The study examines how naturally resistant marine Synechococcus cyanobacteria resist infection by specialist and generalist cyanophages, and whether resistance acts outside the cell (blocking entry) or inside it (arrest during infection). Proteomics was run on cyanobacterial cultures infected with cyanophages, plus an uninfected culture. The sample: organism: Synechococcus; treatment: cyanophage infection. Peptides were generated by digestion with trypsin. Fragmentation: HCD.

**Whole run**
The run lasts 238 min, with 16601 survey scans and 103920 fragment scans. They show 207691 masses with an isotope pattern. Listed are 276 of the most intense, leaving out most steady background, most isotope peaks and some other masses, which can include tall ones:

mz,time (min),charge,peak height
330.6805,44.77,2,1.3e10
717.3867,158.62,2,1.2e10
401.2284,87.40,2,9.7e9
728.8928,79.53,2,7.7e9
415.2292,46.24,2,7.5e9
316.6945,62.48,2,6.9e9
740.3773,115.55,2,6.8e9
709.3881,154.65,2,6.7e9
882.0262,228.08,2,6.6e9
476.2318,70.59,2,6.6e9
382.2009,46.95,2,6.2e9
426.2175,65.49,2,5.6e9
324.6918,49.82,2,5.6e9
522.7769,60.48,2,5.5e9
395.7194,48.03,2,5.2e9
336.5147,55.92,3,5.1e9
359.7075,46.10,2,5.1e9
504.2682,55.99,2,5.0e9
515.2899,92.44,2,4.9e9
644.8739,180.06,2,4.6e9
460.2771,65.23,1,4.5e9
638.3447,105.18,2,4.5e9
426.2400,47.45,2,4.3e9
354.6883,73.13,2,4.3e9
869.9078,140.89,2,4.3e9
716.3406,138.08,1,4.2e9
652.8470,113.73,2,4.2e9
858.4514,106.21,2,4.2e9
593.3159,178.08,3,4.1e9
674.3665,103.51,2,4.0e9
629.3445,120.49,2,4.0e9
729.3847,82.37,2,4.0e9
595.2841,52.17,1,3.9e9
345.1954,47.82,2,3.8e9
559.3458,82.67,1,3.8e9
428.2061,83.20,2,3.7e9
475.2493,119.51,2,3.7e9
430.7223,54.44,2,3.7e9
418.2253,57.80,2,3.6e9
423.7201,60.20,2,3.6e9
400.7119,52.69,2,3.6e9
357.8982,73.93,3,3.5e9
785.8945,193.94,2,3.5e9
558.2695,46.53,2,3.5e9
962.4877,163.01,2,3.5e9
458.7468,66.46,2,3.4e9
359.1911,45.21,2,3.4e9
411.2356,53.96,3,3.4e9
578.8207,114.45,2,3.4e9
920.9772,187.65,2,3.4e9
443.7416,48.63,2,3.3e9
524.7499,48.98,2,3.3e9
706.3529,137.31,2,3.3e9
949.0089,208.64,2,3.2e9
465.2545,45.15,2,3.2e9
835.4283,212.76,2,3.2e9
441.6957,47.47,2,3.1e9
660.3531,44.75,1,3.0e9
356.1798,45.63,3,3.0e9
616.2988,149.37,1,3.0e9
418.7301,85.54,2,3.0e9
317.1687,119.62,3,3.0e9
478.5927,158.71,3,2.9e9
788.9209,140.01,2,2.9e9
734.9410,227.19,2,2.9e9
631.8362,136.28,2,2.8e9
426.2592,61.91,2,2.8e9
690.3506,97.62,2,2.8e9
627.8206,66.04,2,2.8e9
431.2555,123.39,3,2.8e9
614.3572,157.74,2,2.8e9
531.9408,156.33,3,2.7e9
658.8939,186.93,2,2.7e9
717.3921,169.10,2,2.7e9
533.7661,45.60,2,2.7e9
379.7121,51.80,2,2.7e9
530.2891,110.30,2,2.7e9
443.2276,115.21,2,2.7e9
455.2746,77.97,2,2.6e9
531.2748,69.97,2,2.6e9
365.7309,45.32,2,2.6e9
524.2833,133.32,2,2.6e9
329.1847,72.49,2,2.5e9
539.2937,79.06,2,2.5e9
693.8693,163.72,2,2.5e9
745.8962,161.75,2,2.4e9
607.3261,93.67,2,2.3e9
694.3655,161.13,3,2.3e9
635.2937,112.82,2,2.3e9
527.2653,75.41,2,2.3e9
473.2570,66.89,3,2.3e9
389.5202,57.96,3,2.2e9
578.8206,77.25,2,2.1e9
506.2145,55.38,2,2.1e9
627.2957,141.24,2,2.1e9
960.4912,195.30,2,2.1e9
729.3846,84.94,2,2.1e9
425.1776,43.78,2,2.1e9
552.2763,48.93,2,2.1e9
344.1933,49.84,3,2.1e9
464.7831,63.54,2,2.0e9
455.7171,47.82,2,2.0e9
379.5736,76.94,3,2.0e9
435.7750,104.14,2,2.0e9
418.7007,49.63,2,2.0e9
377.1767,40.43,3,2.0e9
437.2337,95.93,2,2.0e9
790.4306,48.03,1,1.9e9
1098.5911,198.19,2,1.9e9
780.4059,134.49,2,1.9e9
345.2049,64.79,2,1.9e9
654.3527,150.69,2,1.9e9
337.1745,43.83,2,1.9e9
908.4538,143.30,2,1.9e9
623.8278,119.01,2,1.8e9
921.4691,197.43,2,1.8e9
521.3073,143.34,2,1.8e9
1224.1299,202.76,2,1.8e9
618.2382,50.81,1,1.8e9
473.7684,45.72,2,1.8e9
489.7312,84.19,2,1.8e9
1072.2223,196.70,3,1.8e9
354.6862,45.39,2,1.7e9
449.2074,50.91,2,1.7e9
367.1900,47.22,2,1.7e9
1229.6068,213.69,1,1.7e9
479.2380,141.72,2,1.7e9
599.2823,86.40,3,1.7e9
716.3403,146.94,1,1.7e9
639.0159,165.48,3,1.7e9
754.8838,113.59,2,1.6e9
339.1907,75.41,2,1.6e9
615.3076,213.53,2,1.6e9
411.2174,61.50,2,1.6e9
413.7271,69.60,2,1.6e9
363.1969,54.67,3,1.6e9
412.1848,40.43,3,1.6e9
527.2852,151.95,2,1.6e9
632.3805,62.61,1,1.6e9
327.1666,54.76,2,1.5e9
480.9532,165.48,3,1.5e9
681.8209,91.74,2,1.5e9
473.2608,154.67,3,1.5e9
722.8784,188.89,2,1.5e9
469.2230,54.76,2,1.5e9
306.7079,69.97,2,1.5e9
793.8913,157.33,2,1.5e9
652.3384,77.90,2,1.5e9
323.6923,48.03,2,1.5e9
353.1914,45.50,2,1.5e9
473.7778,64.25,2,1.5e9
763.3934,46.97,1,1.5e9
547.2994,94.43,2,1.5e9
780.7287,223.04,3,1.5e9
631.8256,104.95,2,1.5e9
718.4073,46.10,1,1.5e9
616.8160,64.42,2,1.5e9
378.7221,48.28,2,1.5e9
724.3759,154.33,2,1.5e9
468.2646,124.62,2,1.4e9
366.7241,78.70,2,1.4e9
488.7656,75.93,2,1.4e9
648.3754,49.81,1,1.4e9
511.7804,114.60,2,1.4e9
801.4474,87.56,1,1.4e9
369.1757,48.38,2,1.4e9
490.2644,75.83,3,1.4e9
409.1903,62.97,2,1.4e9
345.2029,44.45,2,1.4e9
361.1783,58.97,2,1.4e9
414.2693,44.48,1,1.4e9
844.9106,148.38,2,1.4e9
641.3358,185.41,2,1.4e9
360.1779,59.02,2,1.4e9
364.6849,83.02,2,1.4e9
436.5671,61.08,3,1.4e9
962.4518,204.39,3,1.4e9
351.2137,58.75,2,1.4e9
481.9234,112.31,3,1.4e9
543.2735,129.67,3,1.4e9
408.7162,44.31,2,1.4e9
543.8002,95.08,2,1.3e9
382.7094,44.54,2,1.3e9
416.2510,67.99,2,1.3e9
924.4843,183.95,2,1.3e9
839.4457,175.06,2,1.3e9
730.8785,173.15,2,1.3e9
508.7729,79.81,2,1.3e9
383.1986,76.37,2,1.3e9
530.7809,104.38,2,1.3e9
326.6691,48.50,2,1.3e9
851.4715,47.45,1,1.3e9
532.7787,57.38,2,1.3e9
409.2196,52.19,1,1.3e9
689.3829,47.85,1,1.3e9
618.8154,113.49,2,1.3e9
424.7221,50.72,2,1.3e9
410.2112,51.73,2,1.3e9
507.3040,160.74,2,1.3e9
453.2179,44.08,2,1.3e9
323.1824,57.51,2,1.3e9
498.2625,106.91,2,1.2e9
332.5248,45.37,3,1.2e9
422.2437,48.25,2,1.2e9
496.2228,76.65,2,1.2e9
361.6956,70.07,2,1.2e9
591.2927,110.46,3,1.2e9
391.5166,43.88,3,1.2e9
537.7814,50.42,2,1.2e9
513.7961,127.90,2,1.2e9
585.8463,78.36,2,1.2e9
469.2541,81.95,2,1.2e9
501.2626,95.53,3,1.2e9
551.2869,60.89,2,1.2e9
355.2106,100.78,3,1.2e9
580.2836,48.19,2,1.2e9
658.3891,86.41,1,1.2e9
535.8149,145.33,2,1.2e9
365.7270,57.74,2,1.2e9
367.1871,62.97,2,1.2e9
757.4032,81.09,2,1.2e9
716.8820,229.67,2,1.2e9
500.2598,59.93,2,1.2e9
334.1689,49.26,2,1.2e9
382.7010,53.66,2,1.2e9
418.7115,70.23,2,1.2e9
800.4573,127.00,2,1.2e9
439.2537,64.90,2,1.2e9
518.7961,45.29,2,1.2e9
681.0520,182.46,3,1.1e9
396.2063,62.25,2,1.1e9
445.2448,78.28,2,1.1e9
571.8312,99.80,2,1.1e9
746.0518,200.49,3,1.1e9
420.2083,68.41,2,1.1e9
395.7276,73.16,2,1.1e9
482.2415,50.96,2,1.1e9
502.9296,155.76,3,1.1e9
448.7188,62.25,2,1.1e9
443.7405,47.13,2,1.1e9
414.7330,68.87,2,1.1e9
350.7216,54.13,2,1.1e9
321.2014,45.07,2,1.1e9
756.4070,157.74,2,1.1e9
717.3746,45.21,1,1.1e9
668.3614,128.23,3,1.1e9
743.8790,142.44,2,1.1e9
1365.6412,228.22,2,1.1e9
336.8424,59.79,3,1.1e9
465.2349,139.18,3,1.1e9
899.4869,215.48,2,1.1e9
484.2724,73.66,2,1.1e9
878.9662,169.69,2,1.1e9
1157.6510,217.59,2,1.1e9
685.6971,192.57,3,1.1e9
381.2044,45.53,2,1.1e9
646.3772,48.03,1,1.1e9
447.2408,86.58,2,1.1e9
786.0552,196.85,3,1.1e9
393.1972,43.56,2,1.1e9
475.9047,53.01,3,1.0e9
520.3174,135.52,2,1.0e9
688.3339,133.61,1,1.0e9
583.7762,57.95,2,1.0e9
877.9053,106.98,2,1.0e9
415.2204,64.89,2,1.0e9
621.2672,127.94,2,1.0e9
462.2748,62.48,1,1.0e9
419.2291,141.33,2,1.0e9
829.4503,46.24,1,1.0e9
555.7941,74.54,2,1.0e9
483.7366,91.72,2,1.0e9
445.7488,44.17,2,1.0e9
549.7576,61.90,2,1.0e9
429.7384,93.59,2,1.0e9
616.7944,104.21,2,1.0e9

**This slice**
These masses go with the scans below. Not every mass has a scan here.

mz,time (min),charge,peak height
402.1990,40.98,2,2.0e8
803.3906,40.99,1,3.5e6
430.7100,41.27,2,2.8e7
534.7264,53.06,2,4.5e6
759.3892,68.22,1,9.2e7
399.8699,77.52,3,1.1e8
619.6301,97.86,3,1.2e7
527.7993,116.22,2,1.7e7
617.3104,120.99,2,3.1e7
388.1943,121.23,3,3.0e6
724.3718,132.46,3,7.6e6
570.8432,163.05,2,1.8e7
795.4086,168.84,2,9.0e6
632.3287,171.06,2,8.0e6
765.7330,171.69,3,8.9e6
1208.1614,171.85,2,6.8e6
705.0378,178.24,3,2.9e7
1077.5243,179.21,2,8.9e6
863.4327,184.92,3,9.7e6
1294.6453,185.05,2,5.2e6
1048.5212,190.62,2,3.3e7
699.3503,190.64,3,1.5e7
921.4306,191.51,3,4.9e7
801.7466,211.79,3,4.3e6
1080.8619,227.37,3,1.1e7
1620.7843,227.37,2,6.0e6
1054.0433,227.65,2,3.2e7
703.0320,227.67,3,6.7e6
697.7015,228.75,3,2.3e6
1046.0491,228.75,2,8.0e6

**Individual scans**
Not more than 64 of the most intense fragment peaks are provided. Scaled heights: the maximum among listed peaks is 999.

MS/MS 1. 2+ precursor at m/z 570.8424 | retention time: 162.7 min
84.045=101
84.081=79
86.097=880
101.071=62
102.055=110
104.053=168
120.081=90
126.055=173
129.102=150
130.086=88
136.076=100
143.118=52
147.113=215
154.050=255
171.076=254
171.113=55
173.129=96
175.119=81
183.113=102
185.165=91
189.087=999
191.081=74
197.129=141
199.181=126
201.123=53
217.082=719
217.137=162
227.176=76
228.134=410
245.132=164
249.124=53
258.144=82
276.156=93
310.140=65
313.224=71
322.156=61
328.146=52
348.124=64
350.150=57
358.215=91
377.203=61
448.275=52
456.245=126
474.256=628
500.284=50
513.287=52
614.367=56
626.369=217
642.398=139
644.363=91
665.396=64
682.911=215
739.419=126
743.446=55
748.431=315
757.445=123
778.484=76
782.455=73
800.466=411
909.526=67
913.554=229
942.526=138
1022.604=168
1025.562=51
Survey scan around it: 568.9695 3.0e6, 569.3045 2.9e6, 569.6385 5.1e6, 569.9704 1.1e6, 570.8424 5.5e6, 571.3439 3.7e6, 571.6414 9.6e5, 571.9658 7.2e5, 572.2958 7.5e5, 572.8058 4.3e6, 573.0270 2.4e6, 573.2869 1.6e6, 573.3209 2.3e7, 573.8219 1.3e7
Putative peptide: AGVIGTPWLVK
P(correct): 0.99
Assignments: Imm-K-17 = 84.08 | Imm-L/I = 86.10 | a2 = 101.07 | y1-18 = 129.10 | y1-17 = 130.09 | y1 = 147.11 | b3 = 228.13 | y8-18^2 = 448.28 | y5 = 642.40 | y6 = 743.45 | y7-18 = 782.46 | y7 = 800.47 | y8 = 913.55

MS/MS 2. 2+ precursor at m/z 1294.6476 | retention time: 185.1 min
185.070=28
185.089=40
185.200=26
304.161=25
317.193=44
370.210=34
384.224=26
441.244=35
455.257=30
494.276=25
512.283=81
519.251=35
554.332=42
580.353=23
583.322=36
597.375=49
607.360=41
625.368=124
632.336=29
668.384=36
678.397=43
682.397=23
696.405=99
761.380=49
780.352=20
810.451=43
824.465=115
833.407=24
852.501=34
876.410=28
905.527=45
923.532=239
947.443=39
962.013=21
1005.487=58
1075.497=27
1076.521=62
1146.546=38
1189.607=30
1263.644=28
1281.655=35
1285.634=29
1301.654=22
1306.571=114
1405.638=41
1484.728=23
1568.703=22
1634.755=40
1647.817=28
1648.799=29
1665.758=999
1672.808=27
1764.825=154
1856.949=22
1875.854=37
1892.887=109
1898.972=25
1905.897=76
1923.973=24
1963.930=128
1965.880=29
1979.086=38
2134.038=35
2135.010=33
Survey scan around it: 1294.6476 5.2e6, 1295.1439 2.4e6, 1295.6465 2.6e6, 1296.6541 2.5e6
Putative peptide: AALAGAGLAQVPYVC(cam)AQADELSDAAR
P(correct): 0.99
Assignments: y3 = 317.19 | int GLAQ = 370.21 | b5 = 384.22 | b7-18 = 494.28 | b7 = 512.28 | y5 = 519.25 | a8 = 597.38 | b8-18 = 607.36 | b8 = 625.37 | y6 = 632.34 | b9-18 = 678.40 | b9 = 696.41 | y7 = 761.38 | b10 = 824.47 | y8 = 876.41 | b11-18 = 905.53 | b11 = 923.53 | y9 = 947.44 | y10 = 1075.50 | y11 = 1146.55 | precursor-18^2 = 1285.63 | y12 = 1306.57 | y13 = 1405.64 | y14 = 1568.70 | y15 = 1665.76 | y16 = 1764.83 | y17-17 = 1875.85 | y17 = 1892.89 | y18 = 1963.93 | y20 = 2134.04

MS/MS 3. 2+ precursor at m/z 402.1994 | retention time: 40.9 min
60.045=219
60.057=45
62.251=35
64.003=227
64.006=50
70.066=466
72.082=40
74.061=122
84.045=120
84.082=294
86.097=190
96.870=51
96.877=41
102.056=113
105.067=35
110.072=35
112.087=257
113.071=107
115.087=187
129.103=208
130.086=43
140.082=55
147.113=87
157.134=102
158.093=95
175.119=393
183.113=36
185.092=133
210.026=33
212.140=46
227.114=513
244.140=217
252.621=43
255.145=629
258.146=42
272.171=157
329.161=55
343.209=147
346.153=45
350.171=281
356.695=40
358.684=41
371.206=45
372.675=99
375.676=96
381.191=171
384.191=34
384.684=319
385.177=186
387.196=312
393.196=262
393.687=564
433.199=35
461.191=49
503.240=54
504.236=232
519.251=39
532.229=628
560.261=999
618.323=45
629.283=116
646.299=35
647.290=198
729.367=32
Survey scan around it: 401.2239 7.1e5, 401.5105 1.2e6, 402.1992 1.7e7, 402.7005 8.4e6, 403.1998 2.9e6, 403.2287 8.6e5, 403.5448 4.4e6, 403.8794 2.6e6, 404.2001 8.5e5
Putative peptide: SRGC(cam)APR
P(correct): 0.99
Assignments: a1 = 60.05 | Imm-P = 70.07 | Imm-R-17 = 112.09 | y1-17 = 158.09 | y1 = 175.12 | b2-17 = 227.11 | b2 = 244.14 | y2-17 = 255.15 | y2 = 272.17 | y3 = 343.21 | y6-17^2 = 350.17 | y6^2 = 358.68 | precursor-18^2 = 393.20 | precursor-17^2 = 393.69 | a4 = 433.20 | b4 = 461.19 | y4 = 503.24 | a5 = 504.24 | b5 = 532.23 | y5 = 560.26 | b6 = 629.28

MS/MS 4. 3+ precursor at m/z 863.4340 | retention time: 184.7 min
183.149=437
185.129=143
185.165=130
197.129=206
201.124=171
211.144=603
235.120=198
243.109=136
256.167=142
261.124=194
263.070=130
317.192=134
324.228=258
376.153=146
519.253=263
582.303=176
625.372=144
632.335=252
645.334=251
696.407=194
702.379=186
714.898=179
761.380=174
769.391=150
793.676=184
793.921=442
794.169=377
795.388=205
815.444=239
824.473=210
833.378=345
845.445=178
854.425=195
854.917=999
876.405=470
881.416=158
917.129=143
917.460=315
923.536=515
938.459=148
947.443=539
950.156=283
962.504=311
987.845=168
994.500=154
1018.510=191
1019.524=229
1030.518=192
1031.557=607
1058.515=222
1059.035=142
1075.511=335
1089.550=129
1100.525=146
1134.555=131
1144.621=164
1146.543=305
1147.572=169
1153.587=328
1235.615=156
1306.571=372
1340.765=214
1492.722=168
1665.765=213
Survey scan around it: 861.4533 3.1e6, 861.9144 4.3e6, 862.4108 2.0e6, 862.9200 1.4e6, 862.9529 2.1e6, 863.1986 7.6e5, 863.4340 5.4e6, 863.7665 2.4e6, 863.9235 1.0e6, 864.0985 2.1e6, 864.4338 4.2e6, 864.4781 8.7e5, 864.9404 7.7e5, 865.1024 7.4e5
The same neutral mass as scan 2, in a different charge state and at about the same time. The peaks in common include scan 2's y6, y7, y8, y9, y10, y11, y12 and y15.
Putative peptide: AALAGAGLAQVPYVC(cam)AQADELSDAAR
P(correct): 0.99
Assignments: b3 = 256.17 | y3 = 317.19 | y5 = 519.25 | b8 = 625.37 | y6 = 632.34 | b9 = 696.41 | y7 = 761.38 | b10 = 824.47 | y15^2 = 833.38 | y8 = 876.41 | b11 = 923.54 | y9 = 947.44 | y20-18^2 = 1058.52 | y10 = 1075.51 | y11 = 1146.54 | y12 = 1306.57 | y15 = 1665.77

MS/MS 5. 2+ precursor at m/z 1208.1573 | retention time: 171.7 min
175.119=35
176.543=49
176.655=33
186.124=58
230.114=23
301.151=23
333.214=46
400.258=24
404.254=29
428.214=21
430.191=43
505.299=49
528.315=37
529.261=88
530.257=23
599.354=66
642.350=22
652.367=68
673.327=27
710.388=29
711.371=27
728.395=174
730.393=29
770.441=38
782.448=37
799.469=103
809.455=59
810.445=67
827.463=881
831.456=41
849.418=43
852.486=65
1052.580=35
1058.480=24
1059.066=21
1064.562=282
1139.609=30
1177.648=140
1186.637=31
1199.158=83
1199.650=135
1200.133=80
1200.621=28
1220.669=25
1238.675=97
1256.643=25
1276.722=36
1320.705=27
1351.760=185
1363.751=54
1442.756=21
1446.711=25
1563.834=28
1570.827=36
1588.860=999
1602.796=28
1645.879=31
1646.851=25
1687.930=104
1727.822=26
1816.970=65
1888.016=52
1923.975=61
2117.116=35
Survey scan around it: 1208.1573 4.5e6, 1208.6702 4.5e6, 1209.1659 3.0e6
Putative peptide: (cam)-KLTQAEVPQSVLPDTVFTASVK
P(correct): 0.55
Other possibilities: K(cam)LTQAEVPQSVLPDTVFTASVK - 0.30
Assignments, assuming the first: b1 = 186.12 | int TQ = 230.11 | int TQA = 301.15 | y3 = 333.21 | b3 = 400.26 | y4 = 404.25 | int QAEV = 428.21 | int TQAE = 430.19 | y5 = 505.30 | b4 = 528.32 | b5 = 599.35 | y6 = 652.37 | b6-18 = 710.39 | b6-17 = 711.37 | b6 = 728.40 | a7 = 799.47 | b7-18 = 809.46 | b7-17 = 810.45 | b7 = 827.46 | y8 = 852.49 | b9 = 1052.58 | y20^2 = 1059.07 | y10 = 1064.56 | b10 = 1139.61 | y11 = 1177.65 | precursor-18^2 = 1199.16 | precursor-17^2 = 1199.65 | b11-18 = 1220.67 | b11 = 1238.68 | y12 = 1276.72 | b12 = 1351.76 | y13 = 1363.75 | b14 = 1563.83 | y15 = 1588.86 | y16 = 1687.93 | y17 = 1816.97 | y18 = 1888.02 | y20 = 2117.12

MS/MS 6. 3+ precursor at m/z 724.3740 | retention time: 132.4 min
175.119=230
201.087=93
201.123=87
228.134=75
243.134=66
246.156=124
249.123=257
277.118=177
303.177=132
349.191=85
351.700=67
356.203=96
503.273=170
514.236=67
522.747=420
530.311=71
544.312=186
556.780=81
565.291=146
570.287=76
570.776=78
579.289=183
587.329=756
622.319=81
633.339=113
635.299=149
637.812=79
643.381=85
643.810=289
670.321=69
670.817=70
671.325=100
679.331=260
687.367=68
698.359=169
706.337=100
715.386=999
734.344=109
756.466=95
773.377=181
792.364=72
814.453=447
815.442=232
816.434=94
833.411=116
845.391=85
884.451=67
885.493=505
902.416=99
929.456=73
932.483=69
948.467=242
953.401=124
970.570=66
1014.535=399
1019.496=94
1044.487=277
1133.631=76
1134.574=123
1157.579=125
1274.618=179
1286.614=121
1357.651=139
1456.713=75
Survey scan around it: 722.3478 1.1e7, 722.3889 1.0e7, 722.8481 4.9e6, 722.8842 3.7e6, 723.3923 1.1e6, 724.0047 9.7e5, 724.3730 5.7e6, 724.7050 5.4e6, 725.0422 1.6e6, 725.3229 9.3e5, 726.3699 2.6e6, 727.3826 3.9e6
Putative peptide: AAGRFPSQNDLEAVQGNIQR
P(correct): 0.99
Assignments: y1 = 175.12 | int EA = 201.09 | int VQ = 228.13 | b5-18^2 = 243.13 | y2 = 303.18 | b4 = 356.20 | b5 = 503.27 | b10-17^2 = 514.24 | b10^2 = 522.75 | y4 = 530.31 | b11-18^2 = 570.29 | b11-17^2 = 570.78 | b11^2 = 579.29 | y5 = 587.33 | b12-17^2 = 635.30 | b12^2 = 643.81 | b13-17^2 = 670.82 | b13-17^2 iso1 = 671.33 | b13^2 = 679.33 | y6-17 = 698.36 | y6 = 715.39 | y7 = 814.45 | y8 = 885.49 | b9 = 929.46 | y9 = 1014.54 | b10 = 1044.49 | b11 = 1157.58 | b12 = 1286.61 | b13 = 1357.65 | b14 = 1456.71

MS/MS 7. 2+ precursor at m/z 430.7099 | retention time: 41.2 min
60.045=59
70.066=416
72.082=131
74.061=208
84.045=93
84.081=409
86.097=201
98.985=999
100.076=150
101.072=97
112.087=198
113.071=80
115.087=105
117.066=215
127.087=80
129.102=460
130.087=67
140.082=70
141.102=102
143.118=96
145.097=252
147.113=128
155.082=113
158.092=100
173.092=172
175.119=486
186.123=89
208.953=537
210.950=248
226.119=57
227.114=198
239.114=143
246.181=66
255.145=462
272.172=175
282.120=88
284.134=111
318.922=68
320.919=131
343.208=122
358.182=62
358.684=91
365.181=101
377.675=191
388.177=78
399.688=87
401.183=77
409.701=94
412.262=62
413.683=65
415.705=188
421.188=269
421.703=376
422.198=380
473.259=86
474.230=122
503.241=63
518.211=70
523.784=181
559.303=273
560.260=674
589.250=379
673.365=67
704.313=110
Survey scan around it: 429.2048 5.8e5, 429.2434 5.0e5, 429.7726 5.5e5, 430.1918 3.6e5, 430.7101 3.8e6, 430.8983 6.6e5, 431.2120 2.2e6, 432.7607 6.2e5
Compared with scan 3, this peptide measures about 57.02 Da heavier. Recurring here: scan 3's y1, y2, y3, y4, y5 and y6^2. Moved by the same mass: that scan's b4 to 518.21, b5 to 589.25.
Putative peptide: (cam)-SRGC(cam)APR
P(correct): 0.90
Assignments: Imm-S = 60.05 | Imm-P = 70.07 | Imm-R-17 = 112.09 | a1 = 117.07 | y1-17 = 158.09 | y1 = 175.12 | y2-17 = 255.15 | y2 = 272.17 | b2-17 = 284.13 | y3 = 343.21 | b3 = 358.18 | y6^2 = 358.68 | precursor-18^2 = 421.70 | precursor-17^2 = 422.20 | y4 = 503.24 | b4 = 518.21 | y5 = 560.26 | b5 = 589.25

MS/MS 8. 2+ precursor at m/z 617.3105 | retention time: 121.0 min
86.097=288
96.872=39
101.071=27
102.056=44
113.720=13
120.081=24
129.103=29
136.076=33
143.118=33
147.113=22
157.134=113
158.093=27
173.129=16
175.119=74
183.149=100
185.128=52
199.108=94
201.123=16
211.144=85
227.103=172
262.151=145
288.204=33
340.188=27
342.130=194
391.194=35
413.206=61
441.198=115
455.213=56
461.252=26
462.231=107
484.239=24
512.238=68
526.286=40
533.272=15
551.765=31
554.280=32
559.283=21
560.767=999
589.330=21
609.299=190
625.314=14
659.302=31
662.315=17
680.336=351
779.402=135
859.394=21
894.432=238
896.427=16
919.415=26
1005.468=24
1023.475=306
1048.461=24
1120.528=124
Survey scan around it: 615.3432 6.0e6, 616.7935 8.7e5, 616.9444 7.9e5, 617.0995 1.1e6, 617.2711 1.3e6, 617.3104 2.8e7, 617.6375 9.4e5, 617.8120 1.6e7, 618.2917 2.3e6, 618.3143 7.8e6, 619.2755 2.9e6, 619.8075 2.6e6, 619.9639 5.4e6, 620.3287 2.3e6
Putative peptide: IPEDVAFAESR
P(correct): 0.99
Assignments: Imm-L/I = 86.10 | Imm-E = 102.06 | Imm-F = 120.08 | y1-17 = 158.09 | y1 = 175.12 | a2 = 183.15 | int PE-28 = 199.11 | b2 = 211.14 | int PE = 227.10 | y2 = 262.15 | b3 = 340.19 | int PED = 342.13 | y3 = 391.19 | int PEDV = 441.20 | b4 = 455.21 | y4 = 462.23 | y9^2 = 512.24 | a5 = 526.29 | y10-18^2 = 551.77 | b5 = 554.28 | y10^2 = 560.77 | y5 = 609.30 | b6 = 625.31 | int PEDVAF = 659.30 | y6 = 680.34 | y7 = 779.40 | y8 = 894.43 | y9-18 = 1005.47 | y9 = 1023.48 | y10 = 1120.53

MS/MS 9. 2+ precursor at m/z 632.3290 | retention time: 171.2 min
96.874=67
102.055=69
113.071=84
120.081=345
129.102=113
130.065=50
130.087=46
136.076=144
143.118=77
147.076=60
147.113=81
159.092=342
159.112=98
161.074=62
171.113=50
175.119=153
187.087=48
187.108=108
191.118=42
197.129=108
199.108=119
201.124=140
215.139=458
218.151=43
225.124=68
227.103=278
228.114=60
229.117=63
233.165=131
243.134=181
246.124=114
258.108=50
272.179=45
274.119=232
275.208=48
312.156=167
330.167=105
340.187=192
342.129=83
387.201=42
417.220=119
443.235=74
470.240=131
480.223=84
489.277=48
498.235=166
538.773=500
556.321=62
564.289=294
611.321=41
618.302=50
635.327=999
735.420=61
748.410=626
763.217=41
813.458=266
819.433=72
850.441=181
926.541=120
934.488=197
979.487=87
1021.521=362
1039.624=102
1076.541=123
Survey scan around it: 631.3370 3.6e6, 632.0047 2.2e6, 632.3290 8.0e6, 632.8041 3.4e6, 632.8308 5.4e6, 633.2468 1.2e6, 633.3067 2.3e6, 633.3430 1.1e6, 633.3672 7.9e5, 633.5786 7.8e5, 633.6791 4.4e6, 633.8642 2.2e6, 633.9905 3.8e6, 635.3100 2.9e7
Putative peptide: ELSWIAFNQR
P(correct): 0.99
Assignments: a1 = 102.06 | Imm-F = 120.08 | Imm-W = 159.09 | y1 = 175.12 | int LS = 201.12 | a2 = 215.14 | b2-18 = 225.12 | b2 = 243.13 | int SW-28 = 246.12 | int SW = 274.12 | b3-18 = 312.16 | b3 = 330.17 | int LSW = 387.20 | y3 = 417.22 | b4-18 = 498.24 | y4 = 564.29 | b5-18 = 611.32 | y5-17 = 618.30 | y5 = 635.33 | y6 = 748.41 | y7 = 934.49 | y8 = 1021.52

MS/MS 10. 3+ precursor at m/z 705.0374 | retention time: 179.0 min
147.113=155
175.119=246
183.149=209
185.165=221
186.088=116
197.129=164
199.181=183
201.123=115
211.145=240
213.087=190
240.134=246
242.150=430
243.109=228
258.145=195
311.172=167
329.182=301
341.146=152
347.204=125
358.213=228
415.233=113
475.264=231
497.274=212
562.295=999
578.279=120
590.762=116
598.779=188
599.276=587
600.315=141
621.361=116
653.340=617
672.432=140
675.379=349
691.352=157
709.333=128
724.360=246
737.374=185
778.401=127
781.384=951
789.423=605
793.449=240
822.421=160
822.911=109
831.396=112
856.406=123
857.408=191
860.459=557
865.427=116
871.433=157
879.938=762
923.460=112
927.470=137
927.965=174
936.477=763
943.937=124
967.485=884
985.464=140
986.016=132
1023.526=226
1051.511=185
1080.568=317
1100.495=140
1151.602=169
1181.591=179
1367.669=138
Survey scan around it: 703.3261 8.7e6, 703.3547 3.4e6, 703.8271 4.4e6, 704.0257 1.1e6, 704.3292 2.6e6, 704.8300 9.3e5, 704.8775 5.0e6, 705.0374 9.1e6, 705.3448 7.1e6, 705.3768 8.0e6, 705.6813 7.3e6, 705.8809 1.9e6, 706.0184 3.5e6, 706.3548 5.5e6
Putative peptide: AAVIN(deam)GLHNSGDGLTAVDFLK
P(correct): 0.85
Assignments: y1 = 147.11 | b3 = 242.15 | y5 = 621.36 | y6-17 = 675.38 | y14^2 = 737.37 | y7 = 793.45 | y16^2 = 822.42 | y17-17^2 = 871.43 | y17^2 = 879.94 | y18-17^2 = 927.97 | y18^2 = 936.48 | y19^2 = 986.02

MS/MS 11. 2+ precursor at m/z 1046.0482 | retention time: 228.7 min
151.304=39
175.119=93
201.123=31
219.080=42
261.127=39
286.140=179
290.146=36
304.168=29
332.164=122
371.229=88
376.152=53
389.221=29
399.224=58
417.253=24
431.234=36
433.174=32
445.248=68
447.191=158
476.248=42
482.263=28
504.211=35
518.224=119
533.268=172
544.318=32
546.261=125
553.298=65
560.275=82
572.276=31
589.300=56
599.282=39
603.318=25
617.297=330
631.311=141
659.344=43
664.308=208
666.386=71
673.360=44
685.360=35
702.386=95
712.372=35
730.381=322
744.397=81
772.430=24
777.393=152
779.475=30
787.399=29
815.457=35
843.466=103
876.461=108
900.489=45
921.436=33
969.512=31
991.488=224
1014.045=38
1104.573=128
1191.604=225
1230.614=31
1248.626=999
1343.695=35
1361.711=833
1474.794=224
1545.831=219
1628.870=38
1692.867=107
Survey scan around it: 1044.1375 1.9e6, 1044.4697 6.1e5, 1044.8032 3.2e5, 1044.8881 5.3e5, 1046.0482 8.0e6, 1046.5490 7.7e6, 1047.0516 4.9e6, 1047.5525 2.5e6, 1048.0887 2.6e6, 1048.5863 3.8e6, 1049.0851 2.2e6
Putative peptide: VADIM(ox)AILGSIDVIMGSVDR
P(correct): 0.99
Assignments: y1 = 175.12 | int SI = 201.12 | int M(ox)A = 219.08 | int IM(ox) = 261.13 | b3 = 286.14 | y2 = 290.15 | int IM(ox)A = 332.16 | a4 = 371.23 | int DIM(ox) = 376.15 | b4 = 399.22 | int IM(ox)AI = 445.25 | int ADIM(ox) = 447.19 | y4 = 476.25 | b5-64 = 482.26 | y5 = 533.27 | b5 = 546.26 | b6-64 = 553.30 | a6 = 589.30 | b6-18 = 599.28 | b6 = 617.30 | y6 = 664.31 | b7-64 = 666.39 | a7 = 702.39 | b7-18 = 712.37 | b7 = 730.38 | y7 = 777.39 | b8 = 843.47 | y8 = 876.46 | b9 = 900.49 | b10-18 = 969.51 | y9 = 991.49 | precursor-64^2 = 1014.05 | y10 = 1104.57 | y11 = 1191.60 | y12-18 = 1230.61 | y12 = 1248.63 | y13-18 = 1343.70 | y13 = 1361.71 | y14 = 1474.79 | y15 = 1545.83 | y16-64 = 1628.87 | y16 = 1692.87

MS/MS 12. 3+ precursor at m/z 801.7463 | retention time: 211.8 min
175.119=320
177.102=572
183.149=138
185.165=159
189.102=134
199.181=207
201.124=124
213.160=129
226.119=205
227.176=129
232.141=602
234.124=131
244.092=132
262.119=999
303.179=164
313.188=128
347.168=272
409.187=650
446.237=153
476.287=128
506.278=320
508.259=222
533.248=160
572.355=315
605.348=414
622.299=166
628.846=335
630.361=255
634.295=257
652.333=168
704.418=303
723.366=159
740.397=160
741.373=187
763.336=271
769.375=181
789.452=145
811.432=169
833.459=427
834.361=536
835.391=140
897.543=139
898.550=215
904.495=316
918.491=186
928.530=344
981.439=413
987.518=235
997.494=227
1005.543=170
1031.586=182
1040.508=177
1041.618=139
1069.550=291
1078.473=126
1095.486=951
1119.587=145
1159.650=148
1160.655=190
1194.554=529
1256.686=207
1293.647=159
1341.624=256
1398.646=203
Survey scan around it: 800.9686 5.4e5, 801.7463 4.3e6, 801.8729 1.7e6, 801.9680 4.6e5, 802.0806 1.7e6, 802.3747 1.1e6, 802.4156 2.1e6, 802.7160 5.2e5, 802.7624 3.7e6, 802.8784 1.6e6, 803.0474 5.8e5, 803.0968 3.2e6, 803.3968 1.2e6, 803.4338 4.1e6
Putative peptide: QAIDQLAAGELSSNTAEVVAM(ox)LR
P(correct): 0.99
Assignments: y1 = 175.12 | y5^2 = 303.18 | b3 = 313.19 | y4 = 506.28 | y5 = 605.35 | b6-17 = 652.33 | y6 = 704.42 | b7-17 = 723.37 | b7 = 740.40 | b8 = 811.43 | y7 = 833.46 | y8 = 904.50 | b10 = 997.49 | y9 = 1005.54 | y10 = 1119.59 | y12 = 1293.65

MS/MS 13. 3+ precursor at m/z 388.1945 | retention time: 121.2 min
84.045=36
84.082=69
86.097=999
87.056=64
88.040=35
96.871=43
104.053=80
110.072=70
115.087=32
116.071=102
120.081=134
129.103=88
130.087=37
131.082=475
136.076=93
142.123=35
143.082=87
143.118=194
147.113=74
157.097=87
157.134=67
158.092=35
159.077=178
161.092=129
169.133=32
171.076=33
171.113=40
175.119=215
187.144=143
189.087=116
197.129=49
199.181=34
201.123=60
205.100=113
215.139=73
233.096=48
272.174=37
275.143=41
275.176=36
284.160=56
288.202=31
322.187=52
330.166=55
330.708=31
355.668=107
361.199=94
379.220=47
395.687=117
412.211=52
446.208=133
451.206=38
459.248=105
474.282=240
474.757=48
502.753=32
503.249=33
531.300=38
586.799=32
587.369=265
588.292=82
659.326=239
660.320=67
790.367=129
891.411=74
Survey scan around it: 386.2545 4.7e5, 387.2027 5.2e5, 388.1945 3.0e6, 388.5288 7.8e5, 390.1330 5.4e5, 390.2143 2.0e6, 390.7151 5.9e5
Putative peptide: SALTMAEHFR
P(correct): 0.99
Assignments: Imm-E-18 = 84.05 | Imm-L/I = 86.10 | Imm-M = 104.05 | Imm-H = 110.07 | Imm-F = 120.08 | a2 = 131.08 | y1-17 = 158.09 | b2 = 159.08 | y1 = 175.12 | int LT-28 = 187.14 | int LT-18 = 197.13 | int TM-28 = 205.10 | int LT = 215.14 | int TM = 233.10 | y2 = 322.19 | y5^2 = 330.17 | y6^2 = 395.69 | y7^2 = 446.21 | y3 = 459.25 | y8^2 = 502.75 | y4 = 588.29 | y5 = 659.33 | y6 = 790.37 | y7 = 891.41

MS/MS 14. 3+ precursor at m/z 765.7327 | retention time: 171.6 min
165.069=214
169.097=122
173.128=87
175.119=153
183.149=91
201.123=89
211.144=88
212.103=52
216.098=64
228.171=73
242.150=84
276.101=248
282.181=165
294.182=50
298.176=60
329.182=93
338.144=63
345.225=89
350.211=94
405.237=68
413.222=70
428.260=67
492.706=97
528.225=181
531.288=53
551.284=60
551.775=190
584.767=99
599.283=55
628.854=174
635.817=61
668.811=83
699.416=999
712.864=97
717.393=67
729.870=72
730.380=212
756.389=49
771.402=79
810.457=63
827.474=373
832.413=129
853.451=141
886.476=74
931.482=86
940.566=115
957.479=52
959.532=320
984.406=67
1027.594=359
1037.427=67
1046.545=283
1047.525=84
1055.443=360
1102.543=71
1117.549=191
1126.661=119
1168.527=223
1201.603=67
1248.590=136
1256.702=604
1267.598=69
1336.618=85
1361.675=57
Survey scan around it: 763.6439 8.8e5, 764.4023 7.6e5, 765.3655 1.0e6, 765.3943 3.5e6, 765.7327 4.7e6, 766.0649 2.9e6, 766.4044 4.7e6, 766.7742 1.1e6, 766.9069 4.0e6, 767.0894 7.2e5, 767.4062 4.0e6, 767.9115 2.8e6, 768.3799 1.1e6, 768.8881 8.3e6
Putative peptide: EHAPFDTEGALVSIQPGTGLVR via the M+1 peak
P(correct): 0.90
Assignments: int AP = 169.10 | int SI-28 = 173.13 | y1 = 175.12 | int SI = 201.12 | int GTG = 216.10 | int IQ = 242.15 | int SIQ = 329.18 | b3 = 338.14 | y7^2 = 350.21 | y8-18^2 = 405.24 | b9^2 = 492.71 | b10^2 = 528.23 | b11^2 = 584.77 | b13-18^2 = 668.81 | y7 = 699.42 | y8 = 827.47 | y9 = 940.57 | b9 = 984.41 | y10 = 1027.59 | b10-18 = 1037.43 | b10 = 1055.44 | y11 = 1126.66 | b11 = 1168.53 | b12 = 1267.60 | b13-18 = 1336.62

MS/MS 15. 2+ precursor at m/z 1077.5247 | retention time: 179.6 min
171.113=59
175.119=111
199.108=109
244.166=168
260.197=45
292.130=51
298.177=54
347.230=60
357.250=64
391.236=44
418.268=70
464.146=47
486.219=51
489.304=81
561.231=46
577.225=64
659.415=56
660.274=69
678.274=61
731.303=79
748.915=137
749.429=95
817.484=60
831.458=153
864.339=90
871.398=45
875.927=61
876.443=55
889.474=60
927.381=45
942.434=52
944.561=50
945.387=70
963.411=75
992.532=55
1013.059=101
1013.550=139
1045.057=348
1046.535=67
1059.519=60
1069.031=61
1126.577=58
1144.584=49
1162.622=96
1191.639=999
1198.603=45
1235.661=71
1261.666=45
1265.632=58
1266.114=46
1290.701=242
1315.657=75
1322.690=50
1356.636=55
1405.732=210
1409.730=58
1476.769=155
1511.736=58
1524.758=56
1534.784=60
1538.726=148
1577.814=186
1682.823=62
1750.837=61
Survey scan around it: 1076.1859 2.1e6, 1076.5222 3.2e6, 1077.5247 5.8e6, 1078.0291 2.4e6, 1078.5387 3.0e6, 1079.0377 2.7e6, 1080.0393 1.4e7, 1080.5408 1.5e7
Putative peptide: DSTC(cam)LTADVPNYSAGLAASIK
P(correct): 0.99
Assignments: int GL = 171.11 | y2 = 260.20 | y3 = 347.23 | y4 = 418.27 | b4 = 464.15 | y5 = 489.30 | b5 = 577.23 | y7 = 659.42 | b6-18 = 660.27 | b6 = 678.27 | b7-18 = 731.30 | y9 = 817.48 | b8 = 864.34 | b9-18 = 945.39 | b9 = 963.41 | y12 = 1191.64 | y13 = 1290.70 | y14 = 1405.73 | y15 = 1476.77 | y16 = 1577.81

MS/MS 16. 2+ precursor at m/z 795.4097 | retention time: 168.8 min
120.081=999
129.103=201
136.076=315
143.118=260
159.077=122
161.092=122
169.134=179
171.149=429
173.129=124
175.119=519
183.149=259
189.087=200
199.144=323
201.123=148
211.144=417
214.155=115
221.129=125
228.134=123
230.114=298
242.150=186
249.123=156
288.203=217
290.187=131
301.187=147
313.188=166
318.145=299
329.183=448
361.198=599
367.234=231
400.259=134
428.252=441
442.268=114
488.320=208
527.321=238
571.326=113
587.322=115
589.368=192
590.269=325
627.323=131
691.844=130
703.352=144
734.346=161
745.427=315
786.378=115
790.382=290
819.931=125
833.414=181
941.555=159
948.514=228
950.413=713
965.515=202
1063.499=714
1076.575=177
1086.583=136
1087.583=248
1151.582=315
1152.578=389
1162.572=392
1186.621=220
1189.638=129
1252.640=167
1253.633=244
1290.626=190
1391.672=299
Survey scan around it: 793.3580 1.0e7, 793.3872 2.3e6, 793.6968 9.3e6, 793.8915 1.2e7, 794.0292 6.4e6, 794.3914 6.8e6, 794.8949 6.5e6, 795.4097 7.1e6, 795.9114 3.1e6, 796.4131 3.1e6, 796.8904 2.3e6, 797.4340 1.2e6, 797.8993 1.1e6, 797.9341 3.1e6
Putative peptide: VVTGAVIC(cam)SIGGDWR
P(correct): 0.99
Assignments: a2 = 171.15 | y1 = 175.12 | b2 = 199.14 | int GAV = 228.13 | int TGA = 230.11 | int VTGA = 329.18 | y2 = 361.20 | a5 = 400.26 | b5 = 428.25 | b6 = 527.32 | y5 = 590.27 | y6 = 703.35 | y7 = 790.38 | y8 = 950.41 | y9 = 1063.50 | y10 = 1162.57 | y12 = 1290.63 | y13 = 1391.67

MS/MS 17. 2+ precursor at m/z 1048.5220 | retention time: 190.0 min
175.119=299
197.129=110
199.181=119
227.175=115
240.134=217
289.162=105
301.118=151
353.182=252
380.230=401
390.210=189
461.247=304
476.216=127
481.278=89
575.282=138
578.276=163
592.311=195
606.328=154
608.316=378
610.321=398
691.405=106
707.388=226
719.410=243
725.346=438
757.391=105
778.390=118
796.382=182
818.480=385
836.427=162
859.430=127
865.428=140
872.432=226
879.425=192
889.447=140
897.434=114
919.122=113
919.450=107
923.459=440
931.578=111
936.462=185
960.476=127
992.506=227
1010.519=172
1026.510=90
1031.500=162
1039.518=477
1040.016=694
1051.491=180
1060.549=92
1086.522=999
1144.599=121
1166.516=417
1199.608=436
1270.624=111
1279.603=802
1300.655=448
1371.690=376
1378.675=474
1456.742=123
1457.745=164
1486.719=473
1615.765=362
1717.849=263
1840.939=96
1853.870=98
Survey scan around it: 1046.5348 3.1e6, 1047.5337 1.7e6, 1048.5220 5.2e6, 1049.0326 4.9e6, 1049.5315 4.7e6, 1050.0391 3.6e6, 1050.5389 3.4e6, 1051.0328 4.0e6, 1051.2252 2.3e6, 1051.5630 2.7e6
Putative peptide: (pyro)-QLQKEDATIYSEVFATNR
P(correct): 0.99
Assignments: y1 = 175.12 | a2 = 197.13 | y2 = 289.16 | b3 = 353.18 | y3 = 390.21 | y4 = 461.25 | b4 = 481.28 | b5-18 = 592.31 | y5 = 608.32 | b5 = 610.32 | y6 = 707.39 | b6 = 725.35 | b7 = 796.38 | y7 = 836.43 | y15^2 = 872.43 | b8-18 = 879.43 | b8 = 897.43 | y8 = 923.46 | y16^2 = 936.46 | b9-18 = 992.51 | b9 = 1010.52 | precursor-18^2 = 1039.52 | precursor-18^2 iso1 = 1040.02 | y9 = 1086.52 | y10 = 1199.61 | y11 = 1300.66 | y12 = 1371.69 | y13 = 1486.72 | y14 = 1615.77

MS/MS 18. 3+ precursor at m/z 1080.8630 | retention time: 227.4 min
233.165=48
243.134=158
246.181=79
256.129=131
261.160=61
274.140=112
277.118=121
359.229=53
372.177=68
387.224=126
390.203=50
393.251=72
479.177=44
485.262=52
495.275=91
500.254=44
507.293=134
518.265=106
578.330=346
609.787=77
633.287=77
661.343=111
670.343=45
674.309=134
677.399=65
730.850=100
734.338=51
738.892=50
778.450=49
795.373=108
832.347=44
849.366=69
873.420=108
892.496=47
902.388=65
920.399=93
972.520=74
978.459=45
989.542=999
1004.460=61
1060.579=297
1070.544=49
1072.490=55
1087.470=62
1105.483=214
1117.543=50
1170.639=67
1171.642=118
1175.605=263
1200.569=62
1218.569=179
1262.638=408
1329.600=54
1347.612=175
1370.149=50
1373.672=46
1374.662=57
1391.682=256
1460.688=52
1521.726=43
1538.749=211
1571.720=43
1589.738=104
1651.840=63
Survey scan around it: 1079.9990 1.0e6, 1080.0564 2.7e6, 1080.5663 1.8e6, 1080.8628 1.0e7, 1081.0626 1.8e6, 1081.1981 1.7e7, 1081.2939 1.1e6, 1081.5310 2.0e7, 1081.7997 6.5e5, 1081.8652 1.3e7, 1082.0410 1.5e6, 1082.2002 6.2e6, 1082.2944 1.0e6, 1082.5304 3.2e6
Putative peptide: TTALMDTDAGQIELELFESDAPNTVANFVK
P(correct): 0.99
Assignments: int LF-28 = 233.17 | int IE = 243.13 | y2 = 246.18 | b3-18 = 256.13 | int LF = 261.16 | b3 = 274.14 | int FE = 277.12 | a4 = 359.23 | int ELE = 372.18 | b4 = 387.22 | int ELF = 390.20 | y3 = 393.25 | int FESD = 479.18 | int IELE = 485.26 | y9^2 = 495.28 | b5-18 = 500.25 | y4 = 507.29 | b5 = 518.27 | y5 = 578.33 | b6 = 633.29 | y6 = 677.40 | b7 = 734.34 | y7 = 778.45 | b8 = 849.37 | y8 = 892.50 | b9-18 = 902.39 | b9 = 920.40 | y9-17 = 972.52 | y9 = 989.54 | y10 = 1060.58 | b11-18 = 1087.47 | b11 = 1105.48 | y11 = 1175.61 | b12 = 1218.57 | y12 = 1262.64 | b13-18 = 1329.60 | b13 = 1347.61 | y13-18 = 1373.67 | y13-17 = 1374.66 | y13 = 1391.68 | b14 = 1460.69 | y14-17 = 1521.73 | y14 = 1538.75 | b15-18 = 1571.72 | b15 = 1589.74 | y15 = 1651.84

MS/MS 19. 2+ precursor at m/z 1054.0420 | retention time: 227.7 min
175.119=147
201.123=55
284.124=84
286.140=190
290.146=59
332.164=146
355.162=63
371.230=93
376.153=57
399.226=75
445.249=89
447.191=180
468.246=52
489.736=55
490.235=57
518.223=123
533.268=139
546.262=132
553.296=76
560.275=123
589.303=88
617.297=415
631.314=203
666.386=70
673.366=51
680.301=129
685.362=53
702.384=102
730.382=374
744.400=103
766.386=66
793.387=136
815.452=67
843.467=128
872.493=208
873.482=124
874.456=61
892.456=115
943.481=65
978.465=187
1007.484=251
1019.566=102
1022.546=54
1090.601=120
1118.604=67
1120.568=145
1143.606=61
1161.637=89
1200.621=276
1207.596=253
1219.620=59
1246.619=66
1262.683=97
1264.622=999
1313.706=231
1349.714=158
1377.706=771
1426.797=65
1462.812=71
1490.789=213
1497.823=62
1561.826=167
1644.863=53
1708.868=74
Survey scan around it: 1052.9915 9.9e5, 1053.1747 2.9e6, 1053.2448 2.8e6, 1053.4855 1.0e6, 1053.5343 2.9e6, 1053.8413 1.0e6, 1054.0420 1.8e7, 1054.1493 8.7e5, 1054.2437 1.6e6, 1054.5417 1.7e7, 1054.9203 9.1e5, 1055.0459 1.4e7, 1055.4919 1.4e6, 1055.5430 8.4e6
Compared with scan 11, this peptide measures about 15.99 Da heavier. Shared peaks include scan 11's b4, b5, b6, b7, b8, y1, y2 and y5. Shifted by that mass: that scan's y6 to 680.30, y7 to 793.39, y8 to 892.46, y9 to 1007.48, y10 to 1120.57.
Putative peptide: VADIM(ox)AILGSIDVIM(ox)GSVDR
P(correct): 0.99
Assignments: y1 = 175.12 | int SI = 201.12 | b3 = 286.14 | y2 = 290.15 | int IM(ox)A = 332.16 | a4 = 371.23 | int DIM(ox) = 376.15 | b4 = 399.23 | int IM(ox)AI = 445.25 | int ADIM(ox) = 447.19 | y5 = 533.27 | b5 = 546.26 | b6-64 = 553.30 | a6 = 589.30 | b6 = 617.30 | b7-64 = 666.39 | y6 = 680.30 | a7 = 702.38 | b7 = 730.38 | y7 = 793.39 | b8 = 843.47 | y8 = 892.46 | y9-64 = 943.48 | y9 = 1007.48 | y10 = 1120.57 | y11-64 = 1143.61 | y12-64 = 1200.62 | y11 = 1207.60 | y12-18 = 1246.62 | y12 = 1264.62 | y13-64 = 1313.71 | y13 = 1377.71 | y14-64 = 1426.80 | y14 = 1490.79 | y15-64 = 1497.82 | y15 = 1561.83 | y16-64 = 1644.86 | y16 = 1708.87

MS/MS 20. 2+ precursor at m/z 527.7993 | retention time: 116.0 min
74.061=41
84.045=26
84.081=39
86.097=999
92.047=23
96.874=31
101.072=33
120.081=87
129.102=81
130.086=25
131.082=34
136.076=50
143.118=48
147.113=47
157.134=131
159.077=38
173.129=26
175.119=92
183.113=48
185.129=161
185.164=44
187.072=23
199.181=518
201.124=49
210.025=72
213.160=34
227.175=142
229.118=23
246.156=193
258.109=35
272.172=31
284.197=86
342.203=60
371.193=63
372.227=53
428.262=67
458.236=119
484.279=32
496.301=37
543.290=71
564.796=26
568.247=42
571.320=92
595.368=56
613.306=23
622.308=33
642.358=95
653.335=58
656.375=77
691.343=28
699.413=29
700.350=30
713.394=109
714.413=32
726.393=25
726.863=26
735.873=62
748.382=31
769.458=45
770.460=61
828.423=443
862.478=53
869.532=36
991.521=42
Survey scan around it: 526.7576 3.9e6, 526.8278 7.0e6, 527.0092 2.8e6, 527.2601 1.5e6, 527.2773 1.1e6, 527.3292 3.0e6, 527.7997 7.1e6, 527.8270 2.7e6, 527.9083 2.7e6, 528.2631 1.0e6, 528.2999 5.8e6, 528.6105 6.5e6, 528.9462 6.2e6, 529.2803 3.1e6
Putative peptide: LIDAALPDAR
P(correct): 0.99
Assignments: Imm-L/I = 86.10 | int DA-28 = 159.08 | y1 = 175.12 | int DA = 187.07 | a2 = 199.18 | int ID-28 = 201.12 | b2 = 227.18 | int ID = 229.12 | y2 = 246.16 | int DAA = 258.11 | b3 = 342.20 | int IDAA = 371.19 | y4 = 458.24 | b5 = 484.28 | y5 = 571.32 | y6 = 642.36 | y7 = 713.39 | y8 = 828.42
Probably co-isolated: LAVLLGNPQK (2+), giving y1 = 147.11 | b2 = 185.13 | b3 = 284.20 | y3 = 372.23 | y5 = 543.29 | y6 = 656.38 | y7 = 769.46

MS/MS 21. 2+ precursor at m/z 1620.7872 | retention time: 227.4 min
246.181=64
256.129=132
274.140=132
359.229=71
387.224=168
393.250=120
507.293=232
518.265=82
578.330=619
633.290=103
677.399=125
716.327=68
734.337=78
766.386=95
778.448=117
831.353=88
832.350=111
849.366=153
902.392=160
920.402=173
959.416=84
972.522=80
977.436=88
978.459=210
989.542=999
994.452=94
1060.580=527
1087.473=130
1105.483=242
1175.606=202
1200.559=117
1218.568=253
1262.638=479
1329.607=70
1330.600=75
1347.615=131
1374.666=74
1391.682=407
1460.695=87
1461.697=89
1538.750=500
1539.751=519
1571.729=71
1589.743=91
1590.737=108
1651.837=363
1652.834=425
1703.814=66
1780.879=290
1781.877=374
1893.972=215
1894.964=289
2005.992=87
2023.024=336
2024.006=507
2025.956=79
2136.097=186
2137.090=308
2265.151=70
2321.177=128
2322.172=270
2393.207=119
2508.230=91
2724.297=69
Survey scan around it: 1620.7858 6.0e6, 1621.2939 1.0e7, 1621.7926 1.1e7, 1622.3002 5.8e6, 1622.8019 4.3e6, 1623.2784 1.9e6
Same neutral mass as scan 18, in a different charge state and at about the same time. Shared peaks include scan 18's y7, y9, y10, y11, y12, y13, y14 and y15.
Putative peptide: TTALMDTDAGQIELELFESDAPNTVANFVK
P(correct): 0.99
Assignments: y2 = 246.18 | b3-18 = 256.13 | b3 = 274.14 | a4 = 359.23 | b4 = 387.22 | y3 = 393.25 | y4 = 507.29 | b5 = 518.27 | y5 = 578.33 | b6 = 633.29 | y6 = 677.40 | b7-18 = 716.33 | b7 = 734.34 | y7 = 778.45 | b8-18 = 831.35 | b8 = 849.37 | b9-18 = 902.39 | b9 = 920.40 | b10-18 = 959.42 | y9-17 = 972.52 | y9 = 989.54 | y10 = 1060.58 | b11-18 = 1087.47 | b11 = 1105.48 | y11 = 1175.61 | b12-18 = 1200.56 | b12 = 1218.57 | y12 = 1262.64 | b13-18 = 1329.61 | b13-18 iso1 = 1330.60 | b13 = 1347.62 | y13-17 = 1374.67 | y13 = 1391.68 | b14 = 1460.70 | b14 iso1 = 1461.70 | y14 = 1538.75 | y14 iso1 = 1539.75 | b15-18 = 1571.73 | b15 = 1589.74 | b15 iso1 = 1590.74 | y15 = 1651.84 | y15 iso1 = 1652.83 | y16 = 1780.88 | y16 iso1 = 1781.88 | y17 = 1893.97 | y17 iso1 = 1894.96 | y18-17 = 2005.99 | y19 = 2136.10 | y19 iso1 = 2137.09 | y21 = 2321.18 | y21 iso1 = 2322.17

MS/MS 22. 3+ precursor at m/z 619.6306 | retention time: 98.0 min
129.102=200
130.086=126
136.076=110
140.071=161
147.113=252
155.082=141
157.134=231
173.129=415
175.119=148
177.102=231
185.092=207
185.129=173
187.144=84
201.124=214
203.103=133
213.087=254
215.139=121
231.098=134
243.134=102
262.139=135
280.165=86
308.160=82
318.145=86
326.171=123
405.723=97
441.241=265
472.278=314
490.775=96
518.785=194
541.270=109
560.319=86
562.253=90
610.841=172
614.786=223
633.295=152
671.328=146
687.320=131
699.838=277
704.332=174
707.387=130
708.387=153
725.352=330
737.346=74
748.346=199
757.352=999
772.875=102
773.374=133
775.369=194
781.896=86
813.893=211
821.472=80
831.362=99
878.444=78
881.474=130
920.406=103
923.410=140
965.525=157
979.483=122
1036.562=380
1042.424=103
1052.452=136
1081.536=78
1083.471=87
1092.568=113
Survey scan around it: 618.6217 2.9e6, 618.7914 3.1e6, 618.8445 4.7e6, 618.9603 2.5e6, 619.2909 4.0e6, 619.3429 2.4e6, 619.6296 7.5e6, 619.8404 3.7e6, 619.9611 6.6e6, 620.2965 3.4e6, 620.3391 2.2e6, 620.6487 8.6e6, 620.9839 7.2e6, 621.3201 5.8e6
Putative peptide: ETLN(deam)GLM(ox)ADHTGQPLDK
P(correct): 0.99
Assignments: y1-18 = 129.10 | y1-17 = 130.09 | y1 = 147.11 | a2 = 203.10 | b2-18 = 213.09 | b2 = 231.10 | y2 = 262.14 | b3-18 = 326.17 | y4 = 472.28 | y10^2 = 541.27 | y11^2 = 614.79 | y12^2 = 671.33 | y13^2 = 699.84 | y14-64^2 = 725.35 | y14-18^2 = 748.35 | y14^2 = 757.35 | y15-64^2 = 781.90 | y15^2 = 813.89 | y8-17 = 878.44 | y10 = 1081.54

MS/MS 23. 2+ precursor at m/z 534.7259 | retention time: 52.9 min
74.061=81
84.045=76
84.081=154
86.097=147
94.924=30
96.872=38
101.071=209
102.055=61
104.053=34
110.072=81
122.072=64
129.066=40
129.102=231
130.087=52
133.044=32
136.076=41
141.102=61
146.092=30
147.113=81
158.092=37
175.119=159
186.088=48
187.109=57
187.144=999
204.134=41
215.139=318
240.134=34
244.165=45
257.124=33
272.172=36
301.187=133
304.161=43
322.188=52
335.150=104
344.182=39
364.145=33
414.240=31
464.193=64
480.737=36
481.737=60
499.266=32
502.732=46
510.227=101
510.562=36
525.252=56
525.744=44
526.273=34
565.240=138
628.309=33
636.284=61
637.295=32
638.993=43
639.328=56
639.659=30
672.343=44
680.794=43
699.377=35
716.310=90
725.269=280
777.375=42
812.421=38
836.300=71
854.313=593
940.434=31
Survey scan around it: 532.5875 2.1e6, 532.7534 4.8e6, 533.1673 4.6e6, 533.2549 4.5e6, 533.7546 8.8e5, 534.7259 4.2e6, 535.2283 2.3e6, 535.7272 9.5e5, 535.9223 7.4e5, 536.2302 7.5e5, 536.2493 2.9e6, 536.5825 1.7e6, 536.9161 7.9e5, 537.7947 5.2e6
Putative peptide: TLEC(cam)TEC(cam)R
P(correct): 0.99
Assignments: a1 = 74.06 | Imm-E-18 = 84.05 | Imm-L/I = 86.10 | Imm-E = 102.06 | Imm-C(cam) = 133.04 | y1-17 = 158.09 | y1 = 175.12 | a2 = 187.14 | b2 = 215.14 | y2 = 335.15 | b3 = 344.18 | y3 = 464.19 | y4 = 565.24 | y5 = 725.27 | y6-18 = 836.30 | y6 = 854.31

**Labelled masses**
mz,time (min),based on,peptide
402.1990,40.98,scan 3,SRGC(cam)APR
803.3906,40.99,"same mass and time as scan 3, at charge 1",SRGC(cam)APR
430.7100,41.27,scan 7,(cam)-SRGC(cam)APR
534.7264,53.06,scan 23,TLEC(cam)TEC(cam)R
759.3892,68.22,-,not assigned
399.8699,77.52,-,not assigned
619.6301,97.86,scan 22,ETLN(deam)GLM(ox)ADHTGQPLDK
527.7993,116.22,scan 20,LIDAALPDAR
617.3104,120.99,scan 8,IPEDVAFAESR
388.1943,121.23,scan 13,SALTMAEHFR
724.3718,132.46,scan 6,AAGRFPSQNDLEAVQGNIQR
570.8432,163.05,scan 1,AGVIGTPWLVK
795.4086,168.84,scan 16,VVTGAVIC(cam)SIGGDWR
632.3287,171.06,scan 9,ELSWIAFNQR
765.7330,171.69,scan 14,EHAPFDTEGALVSIQPGTGLVR via the M+1 peak
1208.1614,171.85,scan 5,(cam)-KLTQAEVPQSVLPDTVFTASVK (site uncertain)
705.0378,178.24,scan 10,AAVIN(deam)GLHNSGDGLTAVDFLK
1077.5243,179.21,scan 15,DSTC(cam)LTADVPNYSAGLAASIK
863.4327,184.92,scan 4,AALAGAGLAQVPYVC(cam)AQADELSDAAR
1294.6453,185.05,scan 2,AALAGAGLAQVPYVC(cam)AQADELSDAAR
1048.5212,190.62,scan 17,(pyro)-QLQKEDATIYSEVFATNR
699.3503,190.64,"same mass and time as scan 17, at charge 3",(pyro)-QLQKEDATIYSEVFATNR
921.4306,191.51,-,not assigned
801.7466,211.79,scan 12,QAIDQLAAGELSSNTAEVVAM(ox)LR
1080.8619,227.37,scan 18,TTALMDTDAGQIELELFESDAPNTVANFVK
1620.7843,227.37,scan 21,TTALMDTDAGQIELELFESDAPNTVANFVK
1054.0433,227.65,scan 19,VADIM(ox)AILGSIDVIM(ox)GSVDR
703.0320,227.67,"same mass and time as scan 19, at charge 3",VADIM(ox)AILGSIDVIM(ox)GSVDR
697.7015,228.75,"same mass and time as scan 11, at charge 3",VADIM(ox)AILGSIDVIMGSVDR
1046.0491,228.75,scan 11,VADIM(ox)AILGSIDVIMGSVDR